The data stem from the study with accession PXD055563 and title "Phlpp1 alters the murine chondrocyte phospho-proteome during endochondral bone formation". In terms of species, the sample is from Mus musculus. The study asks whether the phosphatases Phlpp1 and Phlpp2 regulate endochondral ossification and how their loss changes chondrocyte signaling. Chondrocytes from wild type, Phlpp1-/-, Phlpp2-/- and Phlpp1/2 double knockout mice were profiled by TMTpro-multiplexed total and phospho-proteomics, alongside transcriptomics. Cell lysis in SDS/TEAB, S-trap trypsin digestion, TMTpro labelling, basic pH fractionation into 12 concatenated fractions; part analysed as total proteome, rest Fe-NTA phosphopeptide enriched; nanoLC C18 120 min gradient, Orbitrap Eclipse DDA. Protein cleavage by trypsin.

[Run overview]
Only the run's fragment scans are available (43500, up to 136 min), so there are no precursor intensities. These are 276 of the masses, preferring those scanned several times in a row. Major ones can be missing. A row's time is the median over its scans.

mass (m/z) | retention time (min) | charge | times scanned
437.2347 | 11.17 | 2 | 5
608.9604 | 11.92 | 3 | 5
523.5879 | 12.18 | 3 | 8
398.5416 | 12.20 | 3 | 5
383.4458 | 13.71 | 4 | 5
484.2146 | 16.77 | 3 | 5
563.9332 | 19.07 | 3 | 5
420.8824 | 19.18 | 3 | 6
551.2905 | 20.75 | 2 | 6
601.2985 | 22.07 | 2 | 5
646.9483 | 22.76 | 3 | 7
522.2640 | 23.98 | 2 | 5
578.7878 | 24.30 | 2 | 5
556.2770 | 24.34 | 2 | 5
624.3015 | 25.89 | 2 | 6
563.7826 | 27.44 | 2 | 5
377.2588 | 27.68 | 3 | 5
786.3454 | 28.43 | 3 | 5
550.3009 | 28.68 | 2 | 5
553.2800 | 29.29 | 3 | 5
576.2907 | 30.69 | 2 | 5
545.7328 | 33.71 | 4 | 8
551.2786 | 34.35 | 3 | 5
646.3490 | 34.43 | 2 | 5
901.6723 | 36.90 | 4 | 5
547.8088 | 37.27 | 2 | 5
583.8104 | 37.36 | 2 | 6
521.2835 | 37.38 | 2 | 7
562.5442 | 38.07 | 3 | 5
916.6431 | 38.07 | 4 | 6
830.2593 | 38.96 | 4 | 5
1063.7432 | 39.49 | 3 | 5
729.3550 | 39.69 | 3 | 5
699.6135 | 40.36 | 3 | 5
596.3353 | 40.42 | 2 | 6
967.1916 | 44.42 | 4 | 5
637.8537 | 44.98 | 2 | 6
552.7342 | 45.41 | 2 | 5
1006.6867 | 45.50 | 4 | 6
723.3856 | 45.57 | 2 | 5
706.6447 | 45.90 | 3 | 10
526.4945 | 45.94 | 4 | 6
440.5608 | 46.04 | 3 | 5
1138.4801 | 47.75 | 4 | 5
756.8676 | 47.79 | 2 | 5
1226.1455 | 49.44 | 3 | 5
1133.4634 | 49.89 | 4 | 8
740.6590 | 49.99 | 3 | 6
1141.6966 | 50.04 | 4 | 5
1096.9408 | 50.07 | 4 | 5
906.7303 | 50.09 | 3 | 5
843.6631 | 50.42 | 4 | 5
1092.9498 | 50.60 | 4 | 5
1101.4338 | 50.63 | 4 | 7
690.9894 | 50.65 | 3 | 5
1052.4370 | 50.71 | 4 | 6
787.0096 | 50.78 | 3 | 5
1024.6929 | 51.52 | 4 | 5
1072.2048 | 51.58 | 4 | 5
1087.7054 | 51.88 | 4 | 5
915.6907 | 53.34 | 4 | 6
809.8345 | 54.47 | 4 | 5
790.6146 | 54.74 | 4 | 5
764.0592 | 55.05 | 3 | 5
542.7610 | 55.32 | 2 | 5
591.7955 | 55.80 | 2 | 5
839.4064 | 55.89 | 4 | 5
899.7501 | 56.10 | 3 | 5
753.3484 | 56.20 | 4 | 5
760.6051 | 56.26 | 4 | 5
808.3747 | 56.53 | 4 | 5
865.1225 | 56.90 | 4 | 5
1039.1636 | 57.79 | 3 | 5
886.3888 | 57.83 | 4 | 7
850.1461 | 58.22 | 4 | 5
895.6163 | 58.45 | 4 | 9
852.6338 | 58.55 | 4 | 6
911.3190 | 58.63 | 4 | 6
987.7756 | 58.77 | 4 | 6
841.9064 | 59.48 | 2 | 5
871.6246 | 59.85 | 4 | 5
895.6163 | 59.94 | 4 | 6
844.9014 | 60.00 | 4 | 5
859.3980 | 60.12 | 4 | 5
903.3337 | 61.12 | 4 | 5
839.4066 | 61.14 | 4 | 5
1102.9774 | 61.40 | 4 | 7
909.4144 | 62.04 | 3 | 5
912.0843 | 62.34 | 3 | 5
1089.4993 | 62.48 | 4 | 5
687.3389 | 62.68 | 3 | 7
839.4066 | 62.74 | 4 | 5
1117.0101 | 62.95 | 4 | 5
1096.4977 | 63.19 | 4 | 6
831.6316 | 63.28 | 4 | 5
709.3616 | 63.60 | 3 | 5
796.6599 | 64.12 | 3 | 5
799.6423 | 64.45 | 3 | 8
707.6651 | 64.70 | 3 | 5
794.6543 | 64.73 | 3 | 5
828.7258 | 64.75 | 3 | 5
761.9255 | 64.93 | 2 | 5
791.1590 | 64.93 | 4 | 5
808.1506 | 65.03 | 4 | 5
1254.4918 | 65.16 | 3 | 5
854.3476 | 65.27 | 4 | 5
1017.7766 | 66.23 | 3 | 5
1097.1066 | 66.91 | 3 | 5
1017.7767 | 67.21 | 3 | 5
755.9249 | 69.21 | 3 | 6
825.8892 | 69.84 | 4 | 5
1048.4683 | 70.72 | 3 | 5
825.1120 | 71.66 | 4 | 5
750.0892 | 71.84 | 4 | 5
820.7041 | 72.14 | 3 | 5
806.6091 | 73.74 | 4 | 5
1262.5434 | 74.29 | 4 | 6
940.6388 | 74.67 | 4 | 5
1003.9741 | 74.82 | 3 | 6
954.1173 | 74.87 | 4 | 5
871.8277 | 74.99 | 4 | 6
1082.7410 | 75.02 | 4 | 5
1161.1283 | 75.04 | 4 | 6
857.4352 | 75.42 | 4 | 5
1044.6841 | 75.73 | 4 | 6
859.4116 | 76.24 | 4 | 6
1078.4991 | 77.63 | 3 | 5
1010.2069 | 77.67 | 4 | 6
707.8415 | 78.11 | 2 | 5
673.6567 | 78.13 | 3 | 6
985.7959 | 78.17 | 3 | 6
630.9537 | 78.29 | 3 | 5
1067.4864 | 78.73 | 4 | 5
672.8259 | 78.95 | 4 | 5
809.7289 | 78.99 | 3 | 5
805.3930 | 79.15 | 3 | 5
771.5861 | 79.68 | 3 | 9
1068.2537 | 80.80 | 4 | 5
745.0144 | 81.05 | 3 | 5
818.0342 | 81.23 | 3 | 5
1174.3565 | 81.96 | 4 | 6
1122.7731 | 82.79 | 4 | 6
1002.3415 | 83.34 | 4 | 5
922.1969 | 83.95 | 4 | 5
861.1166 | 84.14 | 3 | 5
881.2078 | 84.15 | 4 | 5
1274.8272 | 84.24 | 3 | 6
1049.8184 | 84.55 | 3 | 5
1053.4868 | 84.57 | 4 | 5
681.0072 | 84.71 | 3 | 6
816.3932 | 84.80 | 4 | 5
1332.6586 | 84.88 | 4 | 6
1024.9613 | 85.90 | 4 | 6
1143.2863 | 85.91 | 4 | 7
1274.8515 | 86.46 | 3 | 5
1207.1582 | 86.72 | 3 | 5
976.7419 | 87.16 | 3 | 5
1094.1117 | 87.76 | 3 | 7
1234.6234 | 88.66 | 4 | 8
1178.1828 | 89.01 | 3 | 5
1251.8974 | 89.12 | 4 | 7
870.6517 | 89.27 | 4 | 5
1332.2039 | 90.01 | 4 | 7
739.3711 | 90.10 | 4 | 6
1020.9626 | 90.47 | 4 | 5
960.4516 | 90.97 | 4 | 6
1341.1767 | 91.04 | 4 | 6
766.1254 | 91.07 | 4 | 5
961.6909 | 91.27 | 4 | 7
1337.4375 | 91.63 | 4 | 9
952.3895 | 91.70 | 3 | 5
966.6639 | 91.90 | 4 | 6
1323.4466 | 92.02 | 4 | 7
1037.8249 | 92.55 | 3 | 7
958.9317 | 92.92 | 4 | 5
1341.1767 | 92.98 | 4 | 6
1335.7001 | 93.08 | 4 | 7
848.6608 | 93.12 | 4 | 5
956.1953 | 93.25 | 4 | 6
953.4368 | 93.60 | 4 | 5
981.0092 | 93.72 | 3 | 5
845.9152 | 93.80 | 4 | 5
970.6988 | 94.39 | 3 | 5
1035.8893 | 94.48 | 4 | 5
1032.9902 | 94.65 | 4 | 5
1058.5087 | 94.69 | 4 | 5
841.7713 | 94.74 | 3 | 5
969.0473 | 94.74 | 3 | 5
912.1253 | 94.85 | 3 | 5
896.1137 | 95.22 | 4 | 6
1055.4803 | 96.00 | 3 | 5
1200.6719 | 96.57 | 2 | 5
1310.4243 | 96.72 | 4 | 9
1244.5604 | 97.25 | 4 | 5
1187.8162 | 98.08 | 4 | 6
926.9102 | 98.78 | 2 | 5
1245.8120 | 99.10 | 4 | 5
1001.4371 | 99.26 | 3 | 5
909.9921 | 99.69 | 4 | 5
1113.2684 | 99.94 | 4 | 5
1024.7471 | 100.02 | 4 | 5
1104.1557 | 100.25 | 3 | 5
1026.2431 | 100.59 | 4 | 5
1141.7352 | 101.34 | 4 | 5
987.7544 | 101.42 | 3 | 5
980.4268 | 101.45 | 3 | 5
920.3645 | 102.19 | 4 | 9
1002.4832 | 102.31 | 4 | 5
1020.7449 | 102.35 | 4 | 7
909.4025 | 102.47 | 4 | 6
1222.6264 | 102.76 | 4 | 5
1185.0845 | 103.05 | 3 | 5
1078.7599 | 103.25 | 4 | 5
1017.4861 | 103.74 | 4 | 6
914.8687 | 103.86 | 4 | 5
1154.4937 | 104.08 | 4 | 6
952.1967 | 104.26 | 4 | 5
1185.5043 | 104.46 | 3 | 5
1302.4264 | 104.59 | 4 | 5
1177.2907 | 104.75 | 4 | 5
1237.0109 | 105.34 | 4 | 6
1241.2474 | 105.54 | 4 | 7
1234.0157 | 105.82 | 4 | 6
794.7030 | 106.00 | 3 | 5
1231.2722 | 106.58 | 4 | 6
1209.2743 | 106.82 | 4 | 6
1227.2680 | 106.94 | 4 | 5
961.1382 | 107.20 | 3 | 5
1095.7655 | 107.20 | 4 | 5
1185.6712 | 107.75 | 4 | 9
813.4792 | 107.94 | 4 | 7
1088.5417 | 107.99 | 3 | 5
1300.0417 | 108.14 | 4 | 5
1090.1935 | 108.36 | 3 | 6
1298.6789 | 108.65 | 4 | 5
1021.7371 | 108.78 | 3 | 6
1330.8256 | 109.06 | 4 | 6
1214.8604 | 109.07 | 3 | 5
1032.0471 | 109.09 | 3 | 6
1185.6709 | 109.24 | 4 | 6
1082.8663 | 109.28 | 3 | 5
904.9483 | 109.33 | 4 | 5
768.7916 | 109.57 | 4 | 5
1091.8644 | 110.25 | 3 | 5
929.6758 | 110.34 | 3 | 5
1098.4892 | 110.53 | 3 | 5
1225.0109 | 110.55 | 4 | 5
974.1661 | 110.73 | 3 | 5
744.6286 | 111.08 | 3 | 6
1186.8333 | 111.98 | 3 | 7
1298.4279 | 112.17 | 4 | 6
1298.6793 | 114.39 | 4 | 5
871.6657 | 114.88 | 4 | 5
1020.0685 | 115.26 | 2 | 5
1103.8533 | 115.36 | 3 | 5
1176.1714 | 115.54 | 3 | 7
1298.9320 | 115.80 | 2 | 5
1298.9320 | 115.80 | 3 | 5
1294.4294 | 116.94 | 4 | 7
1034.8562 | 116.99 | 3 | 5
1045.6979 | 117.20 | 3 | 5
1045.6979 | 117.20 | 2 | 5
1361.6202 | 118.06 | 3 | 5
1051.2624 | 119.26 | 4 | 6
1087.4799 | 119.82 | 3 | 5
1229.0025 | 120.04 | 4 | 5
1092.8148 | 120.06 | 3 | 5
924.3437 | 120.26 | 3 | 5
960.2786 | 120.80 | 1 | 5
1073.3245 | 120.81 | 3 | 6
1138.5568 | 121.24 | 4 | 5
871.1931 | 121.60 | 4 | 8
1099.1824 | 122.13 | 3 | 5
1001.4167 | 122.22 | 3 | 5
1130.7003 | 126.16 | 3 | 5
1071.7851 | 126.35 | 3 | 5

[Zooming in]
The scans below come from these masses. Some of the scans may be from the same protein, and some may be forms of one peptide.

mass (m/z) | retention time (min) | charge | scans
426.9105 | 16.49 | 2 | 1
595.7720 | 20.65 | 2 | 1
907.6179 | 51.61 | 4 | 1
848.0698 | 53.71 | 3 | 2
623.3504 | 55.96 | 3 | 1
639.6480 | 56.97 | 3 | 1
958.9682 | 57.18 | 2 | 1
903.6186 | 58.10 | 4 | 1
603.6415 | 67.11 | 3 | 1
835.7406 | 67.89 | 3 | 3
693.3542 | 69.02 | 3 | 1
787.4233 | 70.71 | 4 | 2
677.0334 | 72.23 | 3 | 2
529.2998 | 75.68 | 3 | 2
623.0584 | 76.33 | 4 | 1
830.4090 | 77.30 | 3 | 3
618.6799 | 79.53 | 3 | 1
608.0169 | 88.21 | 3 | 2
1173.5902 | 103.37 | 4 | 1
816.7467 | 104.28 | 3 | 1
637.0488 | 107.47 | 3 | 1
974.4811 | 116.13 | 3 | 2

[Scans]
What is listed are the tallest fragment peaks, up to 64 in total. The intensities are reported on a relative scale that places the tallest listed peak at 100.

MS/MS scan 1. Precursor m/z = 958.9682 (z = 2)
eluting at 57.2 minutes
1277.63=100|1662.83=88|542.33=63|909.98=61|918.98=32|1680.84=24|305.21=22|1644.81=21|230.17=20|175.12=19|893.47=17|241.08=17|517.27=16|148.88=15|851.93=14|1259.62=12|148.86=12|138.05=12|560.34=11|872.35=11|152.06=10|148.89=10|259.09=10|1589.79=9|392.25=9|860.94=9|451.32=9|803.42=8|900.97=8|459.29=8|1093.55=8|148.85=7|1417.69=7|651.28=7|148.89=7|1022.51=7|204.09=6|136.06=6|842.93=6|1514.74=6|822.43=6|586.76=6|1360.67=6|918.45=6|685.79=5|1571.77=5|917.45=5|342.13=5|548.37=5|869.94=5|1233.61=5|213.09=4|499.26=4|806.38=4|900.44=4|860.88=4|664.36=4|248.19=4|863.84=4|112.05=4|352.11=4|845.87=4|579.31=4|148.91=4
Best candidate: [TMTpro]-PGT[Phospho]PSAEAASTSSTLR
Assignment confidence: firm
From: General transcription factor IIF subunit 1 (Gtf2f1, Q3THK3)
Annotated peaks: [(175.12, "y(1)"), (305.21, "intact tag"), (459.29, "b(2)"), (542.33, "b(3)-H3PO4"), (664.36, "y(6)"), (806.38, "b(5)-H2O"), (822.43, "y(8)"), (893.47, "y(9)"), (909.98, "p-H3PO4 2+"), (1022.51, "y(10)"), (1093.55, "y(11)"), (1259.62, "y(13)-H2O"), (1277.63, "y(13)"), (1360.67, "y(14)-H3PO4"), (1417.69, "y(15)-H3PO4")]

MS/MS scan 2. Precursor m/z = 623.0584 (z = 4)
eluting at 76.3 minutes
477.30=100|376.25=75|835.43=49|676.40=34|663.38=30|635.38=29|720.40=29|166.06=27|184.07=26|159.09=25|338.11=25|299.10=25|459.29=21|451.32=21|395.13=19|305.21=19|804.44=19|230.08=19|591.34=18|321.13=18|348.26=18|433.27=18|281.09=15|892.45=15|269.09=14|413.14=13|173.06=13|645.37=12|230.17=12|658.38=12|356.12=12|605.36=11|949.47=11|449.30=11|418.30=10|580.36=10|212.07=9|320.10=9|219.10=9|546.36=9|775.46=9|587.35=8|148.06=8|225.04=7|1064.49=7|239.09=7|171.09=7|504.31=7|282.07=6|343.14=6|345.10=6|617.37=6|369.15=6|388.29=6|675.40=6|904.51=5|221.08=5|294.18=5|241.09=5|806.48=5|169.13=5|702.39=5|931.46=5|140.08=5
Best candidate: [TMTpro]-LQEEVPS[Phospho]EEQMPQEK[TMTpro]
Assignment confidence: good
From: Golgi membrane protein 1 (Golm1, Q91XA2)
Annotated peaks: [(305.21, "intact tag"), (418.30, "b(1)"), (451.32, "y(1)"), (546.36, "b(2)"), (580.36, "y(2)"), (675.40, "b(3)"), (804.44, "b(4)")]

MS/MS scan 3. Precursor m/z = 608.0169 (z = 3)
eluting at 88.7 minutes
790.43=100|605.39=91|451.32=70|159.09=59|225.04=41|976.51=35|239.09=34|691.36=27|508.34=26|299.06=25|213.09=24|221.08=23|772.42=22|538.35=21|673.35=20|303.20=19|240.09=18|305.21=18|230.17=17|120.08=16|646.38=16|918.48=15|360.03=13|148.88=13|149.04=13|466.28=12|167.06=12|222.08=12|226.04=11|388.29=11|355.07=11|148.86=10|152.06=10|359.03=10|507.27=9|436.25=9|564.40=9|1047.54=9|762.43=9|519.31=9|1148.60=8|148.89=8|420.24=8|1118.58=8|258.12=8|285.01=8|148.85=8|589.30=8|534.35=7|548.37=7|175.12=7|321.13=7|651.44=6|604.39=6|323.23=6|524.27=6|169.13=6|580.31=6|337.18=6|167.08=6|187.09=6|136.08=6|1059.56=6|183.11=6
Best candidate: [TMTpro]-DSPSVWAAVPGK[TMTpro]
Assignment confidence: firm
From: Profilin-1 (Pfn1, P62962)
Annotated peaks: [(159.09, "W immonium"), (258.12, "internal WA"), (303.20, "y(3) 2+"), (305.21, "intact tag"), (420.24, "b(1)"), (451.32, "y(1)"), (507.27, "b(2)"), (508.34, "y(2)"), (605.39, "y(3)"), (673.35, "b(4)-H2O"), (691.36, "b(4)"), (762.43, "a(5)"), (772.42, "b(5)-H2O"), (790.43, "b(5)"), (976.51, "b(6)"), (1047.54, "b(7)"), (1118.58, "b(8)")]

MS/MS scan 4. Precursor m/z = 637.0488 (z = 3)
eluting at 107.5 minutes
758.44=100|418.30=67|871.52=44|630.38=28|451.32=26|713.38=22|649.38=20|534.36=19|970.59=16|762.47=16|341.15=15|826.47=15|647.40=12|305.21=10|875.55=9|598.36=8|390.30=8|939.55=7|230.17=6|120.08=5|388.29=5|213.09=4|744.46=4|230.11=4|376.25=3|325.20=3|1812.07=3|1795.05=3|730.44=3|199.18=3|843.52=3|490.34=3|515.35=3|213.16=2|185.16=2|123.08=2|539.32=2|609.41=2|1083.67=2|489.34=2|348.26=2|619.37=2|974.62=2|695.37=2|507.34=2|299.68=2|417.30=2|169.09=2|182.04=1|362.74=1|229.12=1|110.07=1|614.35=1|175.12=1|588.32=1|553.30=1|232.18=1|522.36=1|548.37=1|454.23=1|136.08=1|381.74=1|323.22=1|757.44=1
Best candidate: [TMTpro]-IPDQLVILDM[Oxidation]K[TMTpro]
Assignment confidence: firm
From: Transmembrane emp24 domain-containing protein 10 (Tmed10, Q9D1D4)
Annotated peaks: [(185.16, "internal LV-CO"), (213.09, "internal PD"), (213.16, "internal LV"), (229.12, "internal LD"), (299.68, "y(2) 2+"), (305.21, "intact tag"), (341.15, "internal PDQ"), (390.30, "a(1)"), (418.30, "b(1)"), (451.32, "y(1)"), (454.23, "internal PDQL"), (515.35, "b(2)"), (534.36, "y(2)-CH4SO"), (553.30, "internal PDQLV"), (598.36, "y(2)"), (630.38, "b(3)"), (649.38, "y(3)-CH4SO"), (695.37, "y(3)-H2O"), (713.38, "y(3)"), (730.44, "a(4)"), (758.44, "b(4)"), (762.47, "y(4)-CH4SO"), (826.47, "y(4)"), (843.52, "a(5)"), (871.52, "b(5)"), (875.55, "y(5)-CH4SO"), (939.55, "y(5)"), (970.59, "b(6)"), (974.62, "y(6)-CH4SO"), (1083.67, "b(7)")]

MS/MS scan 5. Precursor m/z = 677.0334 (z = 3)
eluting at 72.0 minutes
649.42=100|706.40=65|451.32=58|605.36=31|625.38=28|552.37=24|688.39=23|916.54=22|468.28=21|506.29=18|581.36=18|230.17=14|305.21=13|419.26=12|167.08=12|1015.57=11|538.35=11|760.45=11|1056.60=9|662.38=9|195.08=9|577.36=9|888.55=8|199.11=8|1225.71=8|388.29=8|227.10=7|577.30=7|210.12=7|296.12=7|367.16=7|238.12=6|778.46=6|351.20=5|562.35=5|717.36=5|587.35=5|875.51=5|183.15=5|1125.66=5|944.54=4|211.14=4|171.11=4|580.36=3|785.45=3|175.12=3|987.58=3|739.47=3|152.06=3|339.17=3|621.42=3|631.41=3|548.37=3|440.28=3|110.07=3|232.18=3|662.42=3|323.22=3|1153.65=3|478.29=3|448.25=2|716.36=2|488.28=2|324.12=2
Best candidate: [TMTpro]-NSVTPLAS[Phospho]PEPTK[TMTpro]
Assignment confidence: firm
From: 6-phosphofructo-2-kinase/fructose-2, 6-biphosphatase 3 splice variant 2 (Pfkfb3, A7UAK5)
Annotated peaks: [(171.11, "internal TP-CO"), (183.15, "internal PL-CO"), (199.11, "internal TP"), (211.14, "internal PL"), (227.10, "internal PE"), (305.21, "intact tag"), (419.26, "b(1)"), (451.32, "y(1)"), (478.29, "a(2)"), (488.28, "b(2)-H2O"), (506.29, "b(2)"), (552.37, "y(2)"), (577.36, "a(3)"), (587.35, "b(3)-H2O"), (605.36, "b(3)"), (631.41, "y(3)-H2O"), (649.42, "y(3)"), (688.39, "b(4)-H2O"), (706.40, "b(4)"), (760.45, "y(4)-H2O"), (778.46, "y(4)"), (785.45, "b(5)-H2O"), (875.51, "y(5)"), (888.55, "a(6)"), (916.54, "b(6)"), (944.54, "y(6)-H3PO4"), (987.58, "b(7)"), (1015.57, "y(7)-H3PO4"), (1056.60, "b(8)-H3PO4"), (1153.65, "b(9)-H3PO4"), (1225.71, "y(9)-H3PO4")]

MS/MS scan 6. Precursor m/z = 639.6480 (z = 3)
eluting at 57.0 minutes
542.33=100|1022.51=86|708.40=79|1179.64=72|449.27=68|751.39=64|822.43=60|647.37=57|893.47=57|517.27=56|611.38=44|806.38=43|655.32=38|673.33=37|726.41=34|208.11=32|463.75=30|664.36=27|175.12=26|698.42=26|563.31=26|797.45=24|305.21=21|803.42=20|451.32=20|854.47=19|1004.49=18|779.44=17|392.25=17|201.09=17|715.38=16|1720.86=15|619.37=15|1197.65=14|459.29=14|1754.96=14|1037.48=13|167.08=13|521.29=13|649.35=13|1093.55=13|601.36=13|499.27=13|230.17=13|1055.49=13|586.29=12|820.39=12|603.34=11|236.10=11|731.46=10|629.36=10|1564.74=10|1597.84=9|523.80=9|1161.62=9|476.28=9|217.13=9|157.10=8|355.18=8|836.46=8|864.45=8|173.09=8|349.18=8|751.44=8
Same neutral mass as scan 1, at another charge and at about the same time. Shared peaks include that scan's b(2), y(1), y(6), y(8), y(9), y(10) and y(11).
Best candidate: [TMTpro]-PGT[Phospho]PSAEAASTSSTLR
Assignment confidence: firm
From: General transcription factor IIF subunit 1 (Gtf2f1, Q3THK3)
Annotated peaks: [(175.12, "y(1)"), (305.21, "intact tag"), (459.29, "b(2)"), (476.28, "y(4)"), (542.33, "b(3)-H3PO4"), (563.31, "y(5)"), (664.36, "y(6)"), (726.41, "b(5)-H3PO4"), (751.39, "y(7)"), (797.45, "b(6)-H3PO4"), (806.38, "b(5)-H2O"), (822.43, "y(8)"), (893.47, "y(9)"), (1004.49, "y(10)-H2O"), (1022.51, "y(10)"), (1093.55, "y(11)")]

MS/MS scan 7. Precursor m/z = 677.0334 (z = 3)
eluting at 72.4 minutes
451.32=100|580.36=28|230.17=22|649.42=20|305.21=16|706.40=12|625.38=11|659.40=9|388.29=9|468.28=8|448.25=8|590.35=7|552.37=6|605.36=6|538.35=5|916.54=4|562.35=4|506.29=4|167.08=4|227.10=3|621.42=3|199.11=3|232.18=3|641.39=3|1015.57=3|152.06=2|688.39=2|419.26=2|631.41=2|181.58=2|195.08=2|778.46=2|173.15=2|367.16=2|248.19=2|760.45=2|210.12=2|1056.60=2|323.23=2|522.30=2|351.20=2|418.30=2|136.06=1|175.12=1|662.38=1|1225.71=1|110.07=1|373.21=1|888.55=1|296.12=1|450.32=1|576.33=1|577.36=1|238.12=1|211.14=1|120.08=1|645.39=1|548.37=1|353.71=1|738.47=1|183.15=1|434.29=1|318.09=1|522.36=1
Same precursor as scan 5 and at about the same time. Shared peaks include scan 5's b(2), b(3), b(4), b(6), y(1), y(2), y(3) and y(4).
Best candidate: [TMTpro]-NSVTPLAS[Phospho]PEPTK[TMTpro]
Assignment confidence: firm
From: 6-phosphofructo-2-kinase/fructose-2, 6-biphosphatase 3 splice variant 2 (Pfkfb3, A7UAK5)
Annotated peaks: [(183.15, "internal PL-CO"), (199.11, "internal TP"), (211.14, "internal PL"), (227.10, "internal PE"), (305.21, "intact tag"), (419.26, "b(1)"), (434.29, "y(1)-NH3"), (451.32, "y(1)"), (506.29, "b(2)"), (552.37, "y(2)"), (577.36, "a(3)"), (605.36, "b(3)"), (631.41, "y(3)-H2O"), (649.42, "y(3)"), (688.39, "b(4)-H2O"), (706.40, "b(4)"), (760.45, "y(4)-H2O"), (778.46, "y(4)"), (888.55, "a(6)"), (916.54, "b(6)"), (1015.57, "y(7)-H3PO4"), (1056.60, "b(8)-H3PO4"), (1225.71, "y(9)-H3PO4")]

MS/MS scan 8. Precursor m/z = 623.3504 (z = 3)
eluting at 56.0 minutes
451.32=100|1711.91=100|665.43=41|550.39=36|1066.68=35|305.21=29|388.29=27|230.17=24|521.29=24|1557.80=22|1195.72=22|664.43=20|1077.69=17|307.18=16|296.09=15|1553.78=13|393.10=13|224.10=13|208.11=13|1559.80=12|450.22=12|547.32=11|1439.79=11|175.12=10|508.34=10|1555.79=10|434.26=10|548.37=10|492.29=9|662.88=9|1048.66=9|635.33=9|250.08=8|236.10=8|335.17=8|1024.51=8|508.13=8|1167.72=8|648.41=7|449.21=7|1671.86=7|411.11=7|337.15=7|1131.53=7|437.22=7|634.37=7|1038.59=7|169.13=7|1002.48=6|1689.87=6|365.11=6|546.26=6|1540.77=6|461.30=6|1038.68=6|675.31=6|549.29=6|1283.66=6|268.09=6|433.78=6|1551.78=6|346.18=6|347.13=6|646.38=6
Best candidate: [TMTpro]-K[TMTpro]EVVEEAENGR
Assignment confidence: good
From: Prothymosin alpha (Ptma, P26350)
Annotated peaks: [(175.12, "y(1)"), (305.21, "intact tag"), (346.18, "y(3)"), (433.78, "b(2) 2+"), (546.26, "y(5)"), (675.31, "y(6)"), (1002.48, "y(9)"), (1131.53, "y(10)")]

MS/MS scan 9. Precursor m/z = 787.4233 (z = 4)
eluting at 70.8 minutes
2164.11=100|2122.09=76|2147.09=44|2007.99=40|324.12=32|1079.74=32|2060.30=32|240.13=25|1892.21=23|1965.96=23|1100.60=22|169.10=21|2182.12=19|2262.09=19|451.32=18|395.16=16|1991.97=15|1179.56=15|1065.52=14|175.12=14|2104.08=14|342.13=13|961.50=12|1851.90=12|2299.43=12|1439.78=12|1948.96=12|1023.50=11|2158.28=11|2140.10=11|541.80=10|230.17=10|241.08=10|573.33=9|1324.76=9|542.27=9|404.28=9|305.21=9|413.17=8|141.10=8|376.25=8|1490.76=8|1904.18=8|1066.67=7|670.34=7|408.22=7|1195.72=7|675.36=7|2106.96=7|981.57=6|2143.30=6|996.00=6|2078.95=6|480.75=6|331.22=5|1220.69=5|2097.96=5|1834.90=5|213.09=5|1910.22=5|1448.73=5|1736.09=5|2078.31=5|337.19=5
Best candidate: [Acetyl]-S[Phospho]ETAPAAPAAPAPAEK[TMTpro]T[Phospho]PVK[TMTpro]K[TMTpro]
Assignment confidence: tentative
Not ruled out: [Acetyl]-SET[Phospho]APAAPAAPAPAEK[TMTpro]T[Phospho]PVK[TMTpro]K[TMTpro] - tentative
The site of the modification is ambiguous.
From: Histone H1.4 (H1-4, P43274)
Annotated peaks for the leading candidate: [(241.08, "b(2)-H3PO4"), (305.21, "intact tag"), (342.13, "b(3)-H3PO4"), (413.17, "b(4)-H3PO4"), (451.32, "y(1)"), (1079.74, "y(4)"), (1892.21, "y(9)-H3PO4"), (2060.30, "y(11)-H3PO4"), (2158.28, "y(11)"), (2299.43, "y(14)-H3PO4")]

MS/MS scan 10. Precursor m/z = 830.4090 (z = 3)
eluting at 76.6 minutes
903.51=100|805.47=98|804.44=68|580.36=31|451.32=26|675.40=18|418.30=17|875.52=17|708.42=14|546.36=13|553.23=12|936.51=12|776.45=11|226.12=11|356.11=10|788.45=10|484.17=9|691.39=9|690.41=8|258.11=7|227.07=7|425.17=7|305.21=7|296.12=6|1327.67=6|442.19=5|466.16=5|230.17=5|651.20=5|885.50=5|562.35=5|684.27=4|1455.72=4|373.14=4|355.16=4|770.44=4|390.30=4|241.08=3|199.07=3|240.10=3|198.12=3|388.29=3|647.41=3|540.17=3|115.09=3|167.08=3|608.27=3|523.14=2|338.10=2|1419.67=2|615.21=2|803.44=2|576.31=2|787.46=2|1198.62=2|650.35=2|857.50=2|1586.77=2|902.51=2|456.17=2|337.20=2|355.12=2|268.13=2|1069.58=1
The same neutral mass as scan 2, in a different charge state and at about the same time. Recurring here: that scan's b(1), b(2), b(3), b(4), y(1) and y(2).
Best candidate: [TMTpro]-LQEEVPS[Phospho]EEQMPQEK[TMTpro]
Assignment confidence: firm
From: Golgi membrane protein 1 (Golm1, Q91XA2)
Annotated peaks: [(198.12, "internal PQ-CO"), (226.12, "internal PQ"), (240.10, "internal QE-H2O"), (258.11, "internal QE"), (305.21, "intact tag"), (355.16, "internal PQE"), (390.30, "a(1)"), (418.30, "b(1)"), (451.32, "y(1)"), (523.14, "internal PS[Phospho]EE"), (546.36, "b(2)"), (562.35, "y(2)-H2O"), (580.36, "y(2)"), (647.41, "a(3)"), (651.20, "internal PS[Phospho]EEQ"), (675.40, "b(3)"), (690.41, "y(3)-H2O"), (691.39, "y(3)-NH3"), (708.42, "y(3)"), (776.45, "a(4)"), (787.46, "y(4)-H2O"), (788.45, "y(4)-NH3"), (804.44, "b(4)"), (805.47, "y(4)"), (875.52, "a(5)"), (885.50, "b(5)-H2O"), (903.51, "b(5)"), (936.51, "y(5)"), (1069.58, "b(7)-H3PO4"), (1198.62, "b(8)-H3PO4"), (1327.67, "b(9)-H3PO4"), (1455.72, "b(10)-H3PO4"), (1586.77, "b(11)-H3PO4")]

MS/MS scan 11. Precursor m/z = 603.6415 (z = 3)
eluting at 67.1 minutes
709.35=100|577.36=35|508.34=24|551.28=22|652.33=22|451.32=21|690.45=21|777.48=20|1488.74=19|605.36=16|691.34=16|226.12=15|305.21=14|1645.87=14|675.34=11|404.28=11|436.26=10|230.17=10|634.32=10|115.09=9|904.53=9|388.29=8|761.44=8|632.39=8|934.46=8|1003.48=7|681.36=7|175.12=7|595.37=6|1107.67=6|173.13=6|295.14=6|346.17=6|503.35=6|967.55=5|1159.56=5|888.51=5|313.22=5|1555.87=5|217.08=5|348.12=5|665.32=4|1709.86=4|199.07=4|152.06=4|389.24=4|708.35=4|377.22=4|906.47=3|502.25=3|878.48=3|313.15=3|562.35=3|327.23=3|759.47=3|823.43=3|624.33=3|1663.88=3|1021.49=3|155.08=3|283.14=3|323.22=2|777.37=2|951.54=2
Best candidate: [TMTpro]-MDTGPQSLS[Phospho]GK[TMTpro]
Assignment confidence: firm
From: General transcription factor IIF subunit 1 (Gtf2f1, Q3THK3)
Annotated peaks: [(155.08, "internal GP"), (199.07, "internal DT-H2O"), (217.08, "internal DT"), (226.12, "internal PQ"), (283.14, "internal GPQ"), (295.14, "internal PQS-H2O"), (305.21, "intact tag"), (313.15, "internal PQS"), (389.24, "y(5)-H3PO4 2+"), (436.26, "b(1)"), (451.32, "y(1)"), (508.34, "y(2)"), (551.28, "b(2)"), (577.36, "y(3)-H3PO4"), (624.33, "a(3)"), (634.32, "b(3)-H2O"), (652.33, "b(3)"), (675.34, "y(3)"), (681.36, "a(4)"), (690.45, "y(4)-H3PO4"), (691.34, "b(4)-H2O"), (709.35, "b(4)"), (777.48, "y(5)-H3PO4"), (906.47, "a(6)"), (934.46, "b(6)"), (1003.48, "b(7)-H2O"), (1021.49, "b(7)")]

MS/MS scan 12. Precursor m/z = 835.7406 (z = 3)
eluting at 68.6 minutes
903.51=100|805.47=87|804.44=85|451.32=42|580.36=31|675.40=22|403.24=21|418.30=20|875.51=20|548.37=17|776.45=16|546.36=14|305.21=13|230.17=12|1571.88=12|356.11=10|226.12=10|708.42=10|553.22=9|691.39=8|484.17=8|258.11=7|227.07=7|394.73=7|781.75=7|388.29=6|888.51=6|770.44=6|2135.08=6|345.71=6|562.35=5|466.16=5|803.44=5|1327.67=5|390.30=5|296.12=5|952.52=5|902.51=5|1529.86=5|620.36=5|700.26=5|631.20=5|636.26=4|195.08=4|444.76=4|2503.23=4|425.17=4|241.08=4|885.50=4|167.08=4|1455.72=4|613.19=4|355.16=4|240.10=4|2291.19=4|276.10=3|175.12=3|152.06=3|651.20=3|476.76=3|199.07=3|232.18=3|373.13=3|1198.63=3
Compared with scan 10, the neutral mass is about 15.99 Da heavier. Recurring here: scan 10's b(2), b(3), b(4), b(5), y(1), y(2), y(3) and y(4).
Best candidate: [TMTpro]-LQEEVPS[Phospho]EEQM[Oxidation]PQEK[TMTpro]
Assignment confidence: firm
From: Golgi membrane protein 1 (Golm1, Q91XA2)
Annotated peaks: [(226.12, "internal PQ"), (240.10, "internal QE-H2O"), (258.11, "internal QE"), (276.10, "internal QM[Oxidation]"), (305.21, "intact tag"), (345.71, "y(3)-H2O 2+"), (355.16, "internal PQE"), (390.30, "a(1)"), (394.73, "y(4)-NH3 2+"), (403.24, "y(4) 2+"), (418.30, "b(1)"), (444.76, "y(5)-CH4SO 2+"), (451.32, "y(1)"), (476.76, "y(5) 2+"), (546.36, "b(2)"), (562.35, "y(2)-H2O"), (580.36, "y(2)"), (651.20, "internal PS[Phospho]EEQ"), (675.40, "b(3)"), (691.39, "y(3)-NH3"), (708.42, "y(3)"), (776.45, "a(4)"), (804.44, "b(4)"), (805.47, "y(4)"), (875.51, "a(5)"), (885.50, "b(5)-H2O"), (888.51, "y(5)-CH4SO"), (903.51, "b(5)"), (1198.63, "b(8)-H3PO4"), (1327.67, "b(9)-H3PO4"), (1455.72, "b(10)-H3PO4")]

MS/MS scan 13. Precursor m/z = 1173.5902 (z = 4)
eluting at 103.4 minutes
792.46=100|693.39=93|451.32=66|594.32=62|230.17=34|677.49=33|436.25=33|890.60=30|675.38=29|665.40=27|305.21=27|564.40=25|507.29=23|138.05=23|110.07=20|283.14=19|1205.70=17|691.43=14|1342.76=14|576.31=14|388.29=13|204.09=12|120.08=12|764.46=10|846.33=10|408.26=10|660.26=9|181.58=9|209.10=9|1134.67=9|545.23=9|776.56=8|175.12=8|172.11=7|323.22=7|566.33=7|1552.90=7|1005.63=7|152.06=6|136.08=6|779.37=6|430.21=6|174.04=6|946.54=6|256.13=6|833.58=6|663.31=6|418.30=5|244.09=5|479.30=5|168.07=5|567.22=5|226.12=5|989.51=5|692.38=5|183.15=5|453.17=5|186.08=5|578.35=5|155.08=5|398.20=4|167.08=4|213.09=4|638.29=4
Best candidate: [TMTpro]-MASVVPGQFDDADS[Phospho]SDSENK[TMTpro]ELQPIHAEDGGVLLK[TMTpro]
Assignment confidence: speculative
Not ruled out: [TMTpro]-MASVVPGQFDDADSS[Phospho]DSENK[TMTpro]ELQPIHAEDGGVLLK[TMTpro] - speculative; [TMTpro]-MASVVPGQFDDADSSDS[Phospho]ENK[TMTpro]ELQPIHAEDGGVLLK[TMTpro] - speculative
The site of the modification is ambiguous.
From: Serine/threonine-protein kinase RIO1 (Riok1, Q922Q2)
Annotated peaks for the leading candidate: [(110.07, "H immonium"), (120.08, "F immonium"), (155.08, "internal PG"), (209.10, "internal HA"), (226.12, "internal QP"), (244.09, "internal EN"), (283.14, "internal PGQ"), (305.21, "intact tag"), (408.26, "a(1)"), (430.21, "internal PGQF"), (436.25, "b(1)"), (451.32, "y(1)"), (453.17, "internal HAED"), (479.30, "a(2)"), (507.29, "b(2)"), (545.23, "internal PGQFD"), (564.40, "y(2)"), (566.33, "a(3)"), (576.31, "b(3)-H2O"), (594.32, "b(3)"), (660.26, "internal PGQFDD"), (663.31, "internal PIHAED"), (665.40, "a(4)"), (675.38, "b(4)-H2O"), (677.49, "y(3)"), (693.39, "b(4)"), (764.46, "a(5)"), (776.56, "y(4)"), (792.46, "b(5)"), (833.58, "y(5)"), (890.60, "y(6)"), (946.54, "b(7)"), (1005.63, "y(7)"), (1134.67, "y(8)"), (1205.70, "y(9)"), (1342.76, "y(10)"), (1552.90, "y(12)")]

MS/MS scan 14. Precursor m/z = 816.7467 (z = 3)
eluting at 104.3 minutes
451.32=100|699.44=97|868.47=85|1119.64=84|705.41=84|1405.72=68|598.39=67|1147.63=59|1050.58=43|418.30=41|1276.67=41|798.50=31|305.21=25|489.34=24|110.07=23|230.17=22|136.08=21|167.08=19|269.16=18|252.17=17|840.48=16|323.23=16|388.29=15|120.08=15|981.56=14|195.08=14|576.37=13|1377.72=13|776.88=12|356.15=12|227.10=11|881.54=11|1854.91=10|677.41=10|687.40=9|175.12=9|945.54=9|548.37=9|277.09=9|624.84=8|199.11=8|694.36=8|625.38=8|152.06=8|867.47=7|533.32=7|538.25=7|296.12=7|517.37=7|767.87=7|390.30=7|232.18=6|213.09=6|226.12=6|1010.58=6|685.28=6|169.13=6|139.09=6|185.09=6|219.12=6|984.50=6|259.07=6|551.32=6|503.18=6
Best candidate: [TMTpro]-LASEYLS[Phospho]PEEM[Oxidation]VTFK[TMTpro]
Assignment confidence: firm
From: U4/U6.U5 tri-snRNP-associated protein 1 (Sart1, Q9Z315)
Annotated peaks: [(120.08, "F immonium"), (136.08, "Y immonium"), (199.11, "internal PE-CO"), (227.10, "internal PE"), (259.07, "internal EM[Oxidation]-H2O"), (277.09, "internal EM[Oxidation]"), (305.21, "intact tag"), (356.15, "internal PEE"), (390.30, "a(1)"), (418.30, "b(1)"), (451.32, "y(1)"), (489.34, "b(2)"), (503.18, "internal PEEM[Oxidation]"), (548.37, "a(3)"), (576.37, "b(3)"), (598.39, "y(2)"), (677.41, "a(4)"), (687.40, "b(4)-H2O"), (699.44, "y(3)"), (705.41, "b(4)"), (798.50, "y(4)"), (840.48, "a(5)"), (868.47, "b(5)"), (881.54, "y(5)-CH4SO"), (945.54, "y(5)"), (981.56, "b(6)"), (1010.58, "y(6)-CH4SO"), (1050.58, "b(7)-H3PO4"), (1147.63, "b(8)-H3PO4"), (1276.67, "b(9)-H3PO4"), (1405.72, "b(10)-H3PO4")]

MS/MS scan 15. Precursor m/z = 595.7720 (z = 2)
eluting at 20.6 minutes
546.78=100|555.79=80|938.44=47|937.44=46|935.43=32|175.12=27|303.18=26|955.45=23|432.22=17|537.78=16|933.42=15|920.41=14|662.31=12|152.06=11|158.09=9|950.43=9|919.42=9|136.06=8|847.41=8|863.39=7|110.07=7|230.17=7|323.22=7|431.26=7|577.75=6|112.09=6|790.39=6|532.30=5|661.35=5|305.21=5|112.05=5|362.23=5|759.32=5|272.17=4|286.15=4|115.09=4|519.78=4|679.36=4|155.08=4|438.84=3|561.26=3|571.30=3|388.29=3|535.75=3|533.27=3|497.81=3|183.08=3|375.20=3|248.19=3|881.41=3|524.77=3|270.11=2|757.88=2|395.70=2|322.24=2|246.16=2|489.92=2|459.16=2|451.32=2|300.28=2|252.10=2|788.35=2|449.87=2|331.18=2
Best candidate: [TMTpro]-GS[Phospho]TEEGAR
Assignment confidence: firm
From: Long-chain fatty acid transport protein 3 (Slc27a3, O88561) (or a close relative)
Annotated peaks: [(112.09, "R-NH3 immonium"), (158.09, "y(1)-NH3"), (175.12, "y(1)"), (246.16, "y(2)"), (286.15, "y(3)-NH3"), (303.18, "y(3)"), (305.21, "intact tag"), (362.23, "b(1)"), (431.26, "b(2)-H3PO4"), (432.22, "y(4)"), (532.30, "b(3)-H3PO4"), (546.78, "p-H3PO4 2+"), (561.26, "y(5)"), (661.35, "b(4)-H3PO4"), (662.31, "y(6)"), (759.32, "b(4)"), (790.39, "b(5)-H3PO4"), (847.41, "b(6)-H3PO4")]

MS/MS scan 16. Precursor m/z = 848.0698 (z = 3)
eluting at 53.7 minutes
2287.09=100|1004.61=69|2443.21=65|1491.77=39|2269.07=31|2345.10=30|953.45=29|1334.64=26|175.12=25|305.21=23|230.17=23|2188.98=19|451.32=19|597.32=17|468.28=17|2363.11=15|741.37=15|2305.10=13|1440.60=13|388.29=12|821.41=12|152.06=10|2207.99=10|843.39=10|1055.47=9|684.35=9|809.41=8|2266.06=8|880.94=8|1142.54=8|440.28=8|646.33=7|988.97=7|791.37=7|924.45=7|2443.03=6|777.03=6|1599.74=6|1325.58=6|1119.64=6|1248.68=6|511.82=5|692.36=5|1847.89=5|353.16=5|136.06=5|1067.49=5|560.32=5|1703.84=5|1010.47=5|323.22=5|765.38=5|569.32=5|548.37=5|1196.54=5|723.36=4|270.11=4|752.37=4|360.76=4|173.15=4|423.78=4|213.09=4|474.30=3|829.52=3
Best candidate: [TMTpro]-YESGPDGGEEDGTGS[Phospho]LK[TMTpro]R
Assignment confidence: good
Not ruled out: [TMTpro]-YESGPDGGEEDGT[Phospho]GSLK[TMTpro]R - speculative
The site of the modification is ambiguous.
From: Kinesin light chain (Klc1, Q7M6Z9)
Annotated peaks for the leading candidate: [(175.12, "y(1)"), (270.11, "internal GPD"), (305.21, "intact tag"), (360.76, "y(3) 2+"), (423.78, "y(5)-H3PO4 2+"), (440.28, "a(1)"), (468.28, "b(1)"), (474.30, "y(6)-H3PO4 2+"), (560.32, "y(8)-H3PO4 2+"), (569.32, "a(2)"), (597.32, "b(2)"), (684.35, "b(3)"), (723.36, "b(4)-H2O"), (741.37, "b(4)"), (880.94, "y(15)-H3PO4 2+"), (924.45, "y(16)-H3PO4 2+"), (953.45, "b(6)"), (988.97, "y(17)-H3PO4 2+"), (1004.61, "y(7)-H3PO4"), (1010.47, "b(7)"), (1067.49, "b(8)"), (1119.64, "y(8)-H3PO4"), (1196.54, "b(9)"), (1248.68, "y(9)-H3PO4"), (1325.58, "b(10)"), (1440.60, "b(11)"), (1491.77, "y(12)-H3PO4"), (1703.84, "y(14)-H3PO4"), (1847.89, "y(16)-H3PO4")]

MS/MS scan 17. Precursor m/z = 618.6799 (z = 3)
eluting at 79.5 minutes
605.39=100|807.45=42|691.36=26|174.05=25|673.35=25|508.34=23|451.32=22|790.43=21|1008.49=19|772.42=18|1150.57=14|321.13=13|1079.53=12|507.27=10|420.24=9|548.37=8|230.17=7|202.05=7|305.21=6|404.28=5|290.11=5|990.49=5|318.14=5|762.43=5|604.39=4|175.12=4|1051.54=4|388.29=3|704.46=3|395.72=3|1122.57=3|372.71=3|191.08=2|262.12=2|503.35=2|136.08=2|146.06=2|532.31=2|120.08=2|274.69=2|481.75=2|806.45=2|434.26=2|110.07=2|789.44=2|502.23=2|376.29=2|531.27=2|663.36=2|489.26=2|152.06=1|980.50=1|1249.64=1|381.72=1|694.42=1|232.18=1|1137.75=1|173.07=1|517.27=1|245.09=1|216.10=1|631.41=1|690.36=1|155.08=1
Compared with scan 3, the neutral mass is about 31.99 Da heavier. Shared peaks include scan 3's b(1), b(2), b(4), b(5), y(1), y(2) and y(3). Moved by the same mass: that scan's b(6) to 1008.49, b(7) to 1079.53, b(8) to 1150.57.
Best candidate: [TMTpro]-DSPSVW[Dioxidation]AAVPGK[TMTpro]
Assignment confidence: good
From: Profilin-1 (Pfn1, P62962)
Annotated peaks: [(155.08, "internal PG"), (262.12, "internal W[Dioxidation]A-CO"), (290.11, "internal W[Dioxidation]A"), (305.21, "intact tag"), (318.14, "internal VW[Dioxidation]"), (420.24, "b(1)"), (451.32, "y(1)"), (489.26, "b(2)-H2O"), (502.23, "internal PSVW[Dioxidation]"), (507.27, "b(2)"), (508.34, "y(2)"), (605.39, "y(3)"), (663.36, "a(4)"), (673.35, "b(4)-H2O"), (691.36, "b(4)"), (704.46, "y(4)"), (762.43, "a(5)"), (772.42, "b(5)-H2O"), (790.43, "b(5)"), (980.50, "a(6)"), (990.49, "b(6)-H2O"), (1008.49, "b(6)"), (1051.54, "a(7)"), (1079.53, "b(7)"), (1122.57, "a(8)"), (1150.57, "b(8)"), (1249.64, "b(9)")]

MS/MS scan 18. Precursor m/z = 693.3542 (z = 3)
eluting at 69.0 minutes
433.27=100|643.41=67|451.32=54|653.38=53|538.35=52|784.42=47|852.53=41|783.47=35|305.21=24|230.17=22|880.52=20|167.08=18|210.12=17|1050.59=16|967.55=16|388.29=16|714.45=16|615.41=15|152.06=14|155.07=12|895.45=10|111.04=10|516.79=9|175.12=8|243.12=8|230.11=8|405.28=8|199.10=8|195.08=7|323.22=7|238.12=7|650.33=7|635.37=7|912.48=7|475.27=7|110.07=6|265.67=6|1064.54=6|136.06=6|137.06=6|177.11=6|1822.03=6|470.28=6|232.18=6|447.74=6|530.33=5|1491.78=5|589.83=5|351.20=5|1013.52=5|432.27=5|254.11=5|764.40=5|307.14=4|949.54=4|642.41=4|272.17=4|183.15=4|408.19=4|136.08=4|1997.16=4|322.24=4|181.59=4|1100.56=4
Best candidate: [TMTpro]-QPLAS[Phospho]PSTQMDSK[TMTpro]
Assignment confidence: firm
From: AT-rich interactive domain-containing protein 5B (Arid5b, Q8BM75)
Annotated peaks: [(230.11, "internal TQ"), (305.21, "intact tag"), (405.28, "a(1)"), (433.27, "b(1)"), (447.74, "y(5)-H2O 2+"), (451.32, "y(1)"), (530.33, "b(2)"), (538.35, "y(2)"), (615.41, "a(3)"), (635.37, "y(3)-H2O"), (643.41, "b(3)"), (653.38, "y(3)"), (714.45, "b(4)"), (783.47, "b(5)-H3PO4"), (784.42, "y(4)"), (880.52, "b(6)-H3PO4"), (895.45, "y(5)-NH3"), (912.48, "y(5)"), (967.55, "b(7)-H3PO4"), (1013.52, "y(6)"), (1100.56, "y(7)")]

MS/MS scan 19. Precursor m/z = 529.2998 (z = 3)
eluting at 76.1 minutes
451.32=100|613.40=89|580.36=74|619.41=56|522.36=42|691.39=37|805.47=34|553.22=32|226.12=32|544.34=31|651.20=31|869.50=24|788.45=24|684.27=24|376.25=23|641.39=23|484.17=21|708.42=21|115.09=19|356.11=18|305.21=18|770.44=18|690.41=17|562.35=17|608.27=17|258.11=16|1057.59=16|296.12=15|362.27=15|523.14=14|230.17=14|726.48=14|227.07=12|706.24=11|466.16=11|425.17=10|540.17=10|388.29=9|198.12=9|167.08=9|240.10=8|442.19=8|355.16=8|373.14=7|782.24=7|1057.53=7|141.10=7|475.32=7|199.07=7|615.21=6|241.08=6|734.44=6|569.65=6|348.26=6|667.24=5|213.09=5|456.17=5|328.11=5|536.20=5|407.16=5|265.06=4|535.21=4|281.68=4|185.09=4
Best candidate: [TMTpro]-AVS[Phospho]PLDPAK[TMTpro]
Assignment confidence: firm
From: AT-rich interactive domain-containing protein 5B (Arid5b, Q8BM75)
Annotated peaks: [(305.21, "intact tag"), (348.26, "a(1)"), (376.25, "b(1)"), (451.32, "y(1)"), (475.32, "b(2)"), (522.36, "y(2)"), (544.34, "b(3)-H3PO4"), (619.41, "y(3)"), (641.39, "b(4)-H3PO4"), (734.44, "y(4)"), (869.50, "b(6)-H3PO4")]

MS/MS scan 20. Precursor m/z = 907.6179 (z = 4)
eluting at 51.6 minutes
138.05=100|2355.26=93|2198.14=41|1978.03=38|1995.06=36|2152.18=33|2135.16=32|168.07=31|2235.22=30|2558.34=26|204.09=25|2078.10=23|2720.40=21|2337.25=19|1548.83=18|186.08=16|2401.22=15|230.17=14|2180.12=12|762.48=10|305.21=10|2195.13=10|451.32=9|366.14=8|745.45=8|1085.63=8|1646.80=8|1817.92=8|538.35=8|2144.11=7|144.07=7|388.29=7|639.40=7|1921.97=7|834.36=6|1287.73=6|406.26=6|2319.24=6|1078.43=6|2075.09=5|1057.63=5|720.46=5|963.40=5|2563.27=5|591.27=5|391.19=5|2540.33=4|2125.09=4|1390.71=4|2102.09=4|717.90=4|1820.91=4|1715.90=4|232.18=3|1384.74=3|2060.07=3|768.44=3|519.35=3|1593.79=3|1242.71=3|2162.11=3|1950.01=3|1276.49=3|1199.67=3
Best candidate: [TMTpro]-AS[Phospho]EEGGGQK[TMTpro]NPGDEY[Phospho]DM[Oxidation]DENEAESER
Assignment confidence: good
From: Golgi membrane protein 1 (Golm1, Q91XA2)
Annotated peaks: [(305.21, "intact tag"), (391.19, "y(3)"), (591.27, "y(5)"), (717.90, "b(9)-H3PO4 2+"), (834.36, "y(7)"), (963.40, "y(8)"), (1078.43, "y(9)"), (1276.49, "y(11)-CH4SO"), (1548.83, "b(10)-H3PO4"), (1646.80, "b(10)"), (1817.92, "b(13)-H3PO4")]

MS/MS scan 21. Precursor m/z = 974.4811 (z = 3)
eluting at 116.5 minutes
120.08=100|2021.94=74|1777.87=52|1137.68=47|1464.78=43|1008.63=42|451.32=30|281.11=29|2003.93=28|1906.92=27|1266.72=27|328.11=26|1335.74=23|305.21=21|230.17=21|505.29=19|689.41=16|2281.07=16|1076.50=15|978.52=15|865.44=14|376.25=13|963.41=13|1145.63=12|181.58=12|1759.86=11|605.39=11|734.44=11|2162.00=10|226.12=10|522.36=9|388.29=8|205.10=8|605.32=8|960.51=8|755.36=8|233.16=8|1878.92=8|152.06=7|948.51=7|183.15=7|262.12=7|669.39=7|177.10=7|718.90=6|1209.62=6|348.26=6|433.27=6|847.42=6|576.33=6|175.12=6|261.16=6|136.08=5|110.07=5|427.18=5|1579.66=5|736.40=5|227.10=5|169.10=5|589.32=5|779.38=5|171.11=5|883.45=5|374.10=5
Best candidate: [TMTpro]-QSS[Phospho]FEIPDDVPLPAGWEM[Oxidation]AK[TMTpro]
Assignment confidence: tentative
Not ruled out: [TMTpro]-QS[Phospho]SFEIPDDVPLPAGWEM[Oxidation]AK[TMTpro] - tentative
The site of the modification is ambiguous.
From: Transcriptional coactivator YAP1 (Yap1, P46938)
Annotated peaks for the leading candidate: [(120.08, "F immonium"), (226.12, "internal PAG"), (305.21, "intact tag"), (328.11, "internal PDD"), (427.18, "internal PDDV"), (433.27, "b(1)"), (451.32, "y(1)"), (522.36, "y(2)"), (589.32, "b(3)-H3PO4"), (605.32, "y(8) 2+"), (605.39, "y(3)-CH4SO"), (669.39, "y(3)"), (734.44, "y(4)-CH4SO"), (736.40, "b(4)-H3PO4"), (865.44, "b(5)-H3PO4"), (963.41, "b(5)"), (978.52, "b(6)-H3PO4"), (1076.50, "b(6)"), (1145.63, "y(8)-CH4SO"), (1209.62, "y(8)")]

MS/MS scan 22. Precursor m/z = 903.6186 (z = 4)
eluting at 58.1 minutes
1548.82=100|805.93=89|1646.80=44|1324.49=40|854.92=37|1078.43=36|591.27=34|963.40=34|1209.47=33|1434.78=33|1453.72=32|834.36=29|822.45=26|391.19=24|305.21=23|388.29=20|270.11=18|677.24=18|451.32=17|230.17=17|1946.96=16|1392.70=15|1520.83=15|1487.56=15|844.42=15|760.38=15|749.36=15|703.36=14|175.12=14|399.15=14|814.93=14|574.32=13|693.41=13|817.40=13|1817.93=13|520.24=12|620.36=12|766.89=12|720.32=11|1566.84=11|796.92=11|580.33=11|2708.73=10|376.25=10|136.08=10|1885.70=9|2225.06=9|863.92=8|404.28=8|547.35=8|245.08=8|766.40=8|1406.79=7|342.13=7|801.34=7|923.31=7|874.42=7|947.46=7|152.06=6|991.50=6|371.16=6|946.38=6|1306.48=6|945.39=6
Against scan 20, this peptide measures about 16.00 Da lighter. Shared peaks include that scan's b(10), y(3), y(5), y(7), y(8) and y(9).
Best candidate: [TMTpro]-AS[Phospho]EEGGGQK[TMTpro]NPGDEY[Phospho]DMDENEAESER
Assignment confidence: firm
From: Golgi membrane protein 1 (Golm1, Q91XA2)
Annotated peaks: [(136.08, "Y immonium"), (175.12, "y(1)"), (245.08, "internal DE"), (270.11, "internal PGD"), (305.21, "intact tag"), (376.25, "b(1)"), (391.19, "y(3)"), (399.15, "internal PGDE"), (520.24, "y(4)"), (547.35, "internal K[TMTpro]N"), (574.32, "b(3)-H3PO4"), (591.27, "y(5)"), (703.36, "b(4)-H3PO4"), (720.32, "y(6)"), (760.38, "b(5)-H3PO4"), (766.89, "b(9) 2+"), (801.34, "b(4)"), (817.40, "b(6)-H3PO4"), (834.36, "y(7)"), (863.92, "b(11)-NH3 2+"), (874.42, "b(7)-H3PO4"), (945.39, "y(8)-H2O"), (963.40, "y(8)"), (1078.43, "y(9)"), (1209.47, "y(10)"), (1306.48, "y(11)-H2O"), (1324.49, "y(11)"), (1434.78, "b(9)-H3PO4"), (1548.82, "b(10)-H3PO4"), (1646.80, "b(10)"), (1817.93, "b(13)-H3PO4"), (1946.96, "b(14)-H3PO4")]

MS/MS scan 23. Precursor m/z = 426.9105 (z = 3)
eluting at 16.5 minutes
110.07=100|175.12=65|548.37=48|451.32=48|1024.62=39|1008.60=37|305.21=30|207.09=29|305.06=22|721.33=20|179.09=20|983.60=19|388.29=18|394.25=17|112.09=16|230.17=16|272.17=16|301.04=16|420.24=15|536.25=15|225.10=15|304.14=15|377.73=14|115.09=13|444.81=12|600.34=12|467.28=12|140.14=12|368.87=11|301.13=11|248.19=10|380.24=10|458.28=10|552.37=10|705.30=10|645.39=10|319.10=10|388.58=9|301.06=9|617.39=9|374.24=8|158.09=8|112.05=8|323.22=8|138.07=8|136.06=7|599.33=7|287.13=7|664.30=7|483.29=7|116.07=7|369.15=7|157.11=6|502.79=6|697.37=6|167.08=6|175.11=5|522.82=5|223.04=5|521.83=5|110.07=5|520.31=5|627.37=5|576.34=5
Best candidate: unknown

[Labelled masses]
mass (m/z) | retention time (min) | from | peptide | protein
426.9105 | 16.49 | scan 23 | unassigned | -
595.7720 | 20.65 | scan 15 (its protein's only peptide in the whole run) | [TMTpro]-GS[Phospho]TEEGAR | Slc27a3 (or a close relative) (rests on one peptide)
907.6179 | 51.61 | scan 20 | [TMTpro]-AS[Phospho]EEGGGQK[TMTpro]NPGDEY[Phospho]DM[Oxidation]DENEAESER | Golm1
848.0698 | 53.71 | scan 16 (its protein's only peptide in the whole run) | [TMTpro]-YESGPDGGEEDGTGS[Phospho]LK[TMTpro]R (site uncertain) | Klc1 (rests on one peptide)
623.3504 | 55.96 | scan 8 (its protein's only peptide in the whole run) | [TMTpro]-K[TMTpro]EVVEEAENGR | Ptma (rests on one peptide)
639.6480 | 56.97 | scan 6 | [TMTpro]-PGT[Phospho]PSAEAASTSSTLR | Gtf2f1
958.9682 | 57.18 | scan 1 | [TMTpro]-PGT[Phospho]PSAEAASTSSTLR | Gtf2f1
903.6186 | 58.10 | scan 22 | [TMTpro]-AS[Phospho]EEGGGQK[TMTpro]NPGDEY[Phospho]DMDENEAESER | Golm1
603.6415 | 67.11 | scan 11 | [TMTpro]-MDTGPQSLS[Phospho]GK[TMTpro] | Gtf2f1
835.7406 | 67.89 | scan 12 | [TMTpro]-LQEEVPS[Phospho]EEQM[Oxidation]PQEK[TMTpro] | Golm1
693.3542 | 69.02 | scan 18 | [TMTpro]-QPLAS[Phospho]PSTQMDSK[TMTpro] | Arid5b
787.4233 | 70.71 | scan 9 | [Acetyl]-S[Phospho]ETAPAAPAAPAPAEK[TMTpro]T[Phospho]PVK[TMTpro]K[TMTpro] (site uncertain) | H1-4
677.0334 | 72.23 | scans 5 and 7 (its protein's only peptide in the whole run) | [TMTpro]-NSVTPLAS[Phospho]PEPTK[TMTpro] | Pfkfb3 (rests on one peptide)
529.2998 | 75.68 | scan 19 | [TMTpro]-AVS[Phospho]PLDPAK[TMTpro] | Arid5b
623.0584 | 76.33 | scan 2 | [TMTpro]-LQEEVPS[Phospho]EEQMPQEK[TMTpro] | Golm1
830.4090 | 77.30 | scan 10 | [TMTpro]-LQEEVPS[Phospho]EEQMPQEK[TMTpro] | Golm1
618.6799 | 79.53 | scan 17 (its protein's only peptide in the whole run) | [TMTpro]-DSPSVW[Dioxidation]AAVPGK[TMTpro] | Pfn1 (rests on one peptide)
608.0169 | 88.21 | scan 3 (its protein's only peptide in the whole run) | [TMTpro]-DSPSVWAAVPGK[TMTpro] | Pfn1 (rests on one peptide)
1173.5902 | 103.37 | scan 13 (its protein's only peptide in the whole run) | [TMTpro]-MASVVPGQFDDADS[Phospho]SDSENK[TMTpro]ELQPIHAEDGGVLLK[TMTpro] (site uncertain) | Riok1 (rests on one peptide)
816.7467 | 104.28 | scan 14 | [TMTpro]-LASEYLS[Phospho]PEEM[Oxidation]VTFK[TMTpro] | Sart1
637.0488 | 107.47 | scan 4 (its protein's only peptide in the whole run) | [TMTpro]-IPDQLVILDM[Oxidation]K[TMTpro] | Tmed10 (rests on one peptide)
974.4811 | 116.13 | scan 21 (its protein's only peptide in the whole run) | [TMTpro]-QSS[Phospho]FEIPDDVPLPAGWEM[Oxidation]AK[TMTpro] (site uncertain) | Yap1 (rests on one peptide)

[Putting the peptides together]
- Scans 1, 6 and 11: 2 peptides of General transcription factor IIF subunit 1 (Gtf2f1, Q3THK3). These scans cover residues 387-402 and 425-435 of its 508 residues.
- Scans 2, 10, 12, 20 and 22: 2 peptides of Golgi membrane protein 1 (Golm1, Q91XA2). These scans cover residues 207-221 and 318-343 of its 393 residues.
- Scans 18 and 19: 2 peptides of AT-rich interactive domain-containing protein 5B (Arid5b, Q8BM75). These scans cover residues 562-574 and 1030-1038 of its 1188 residues.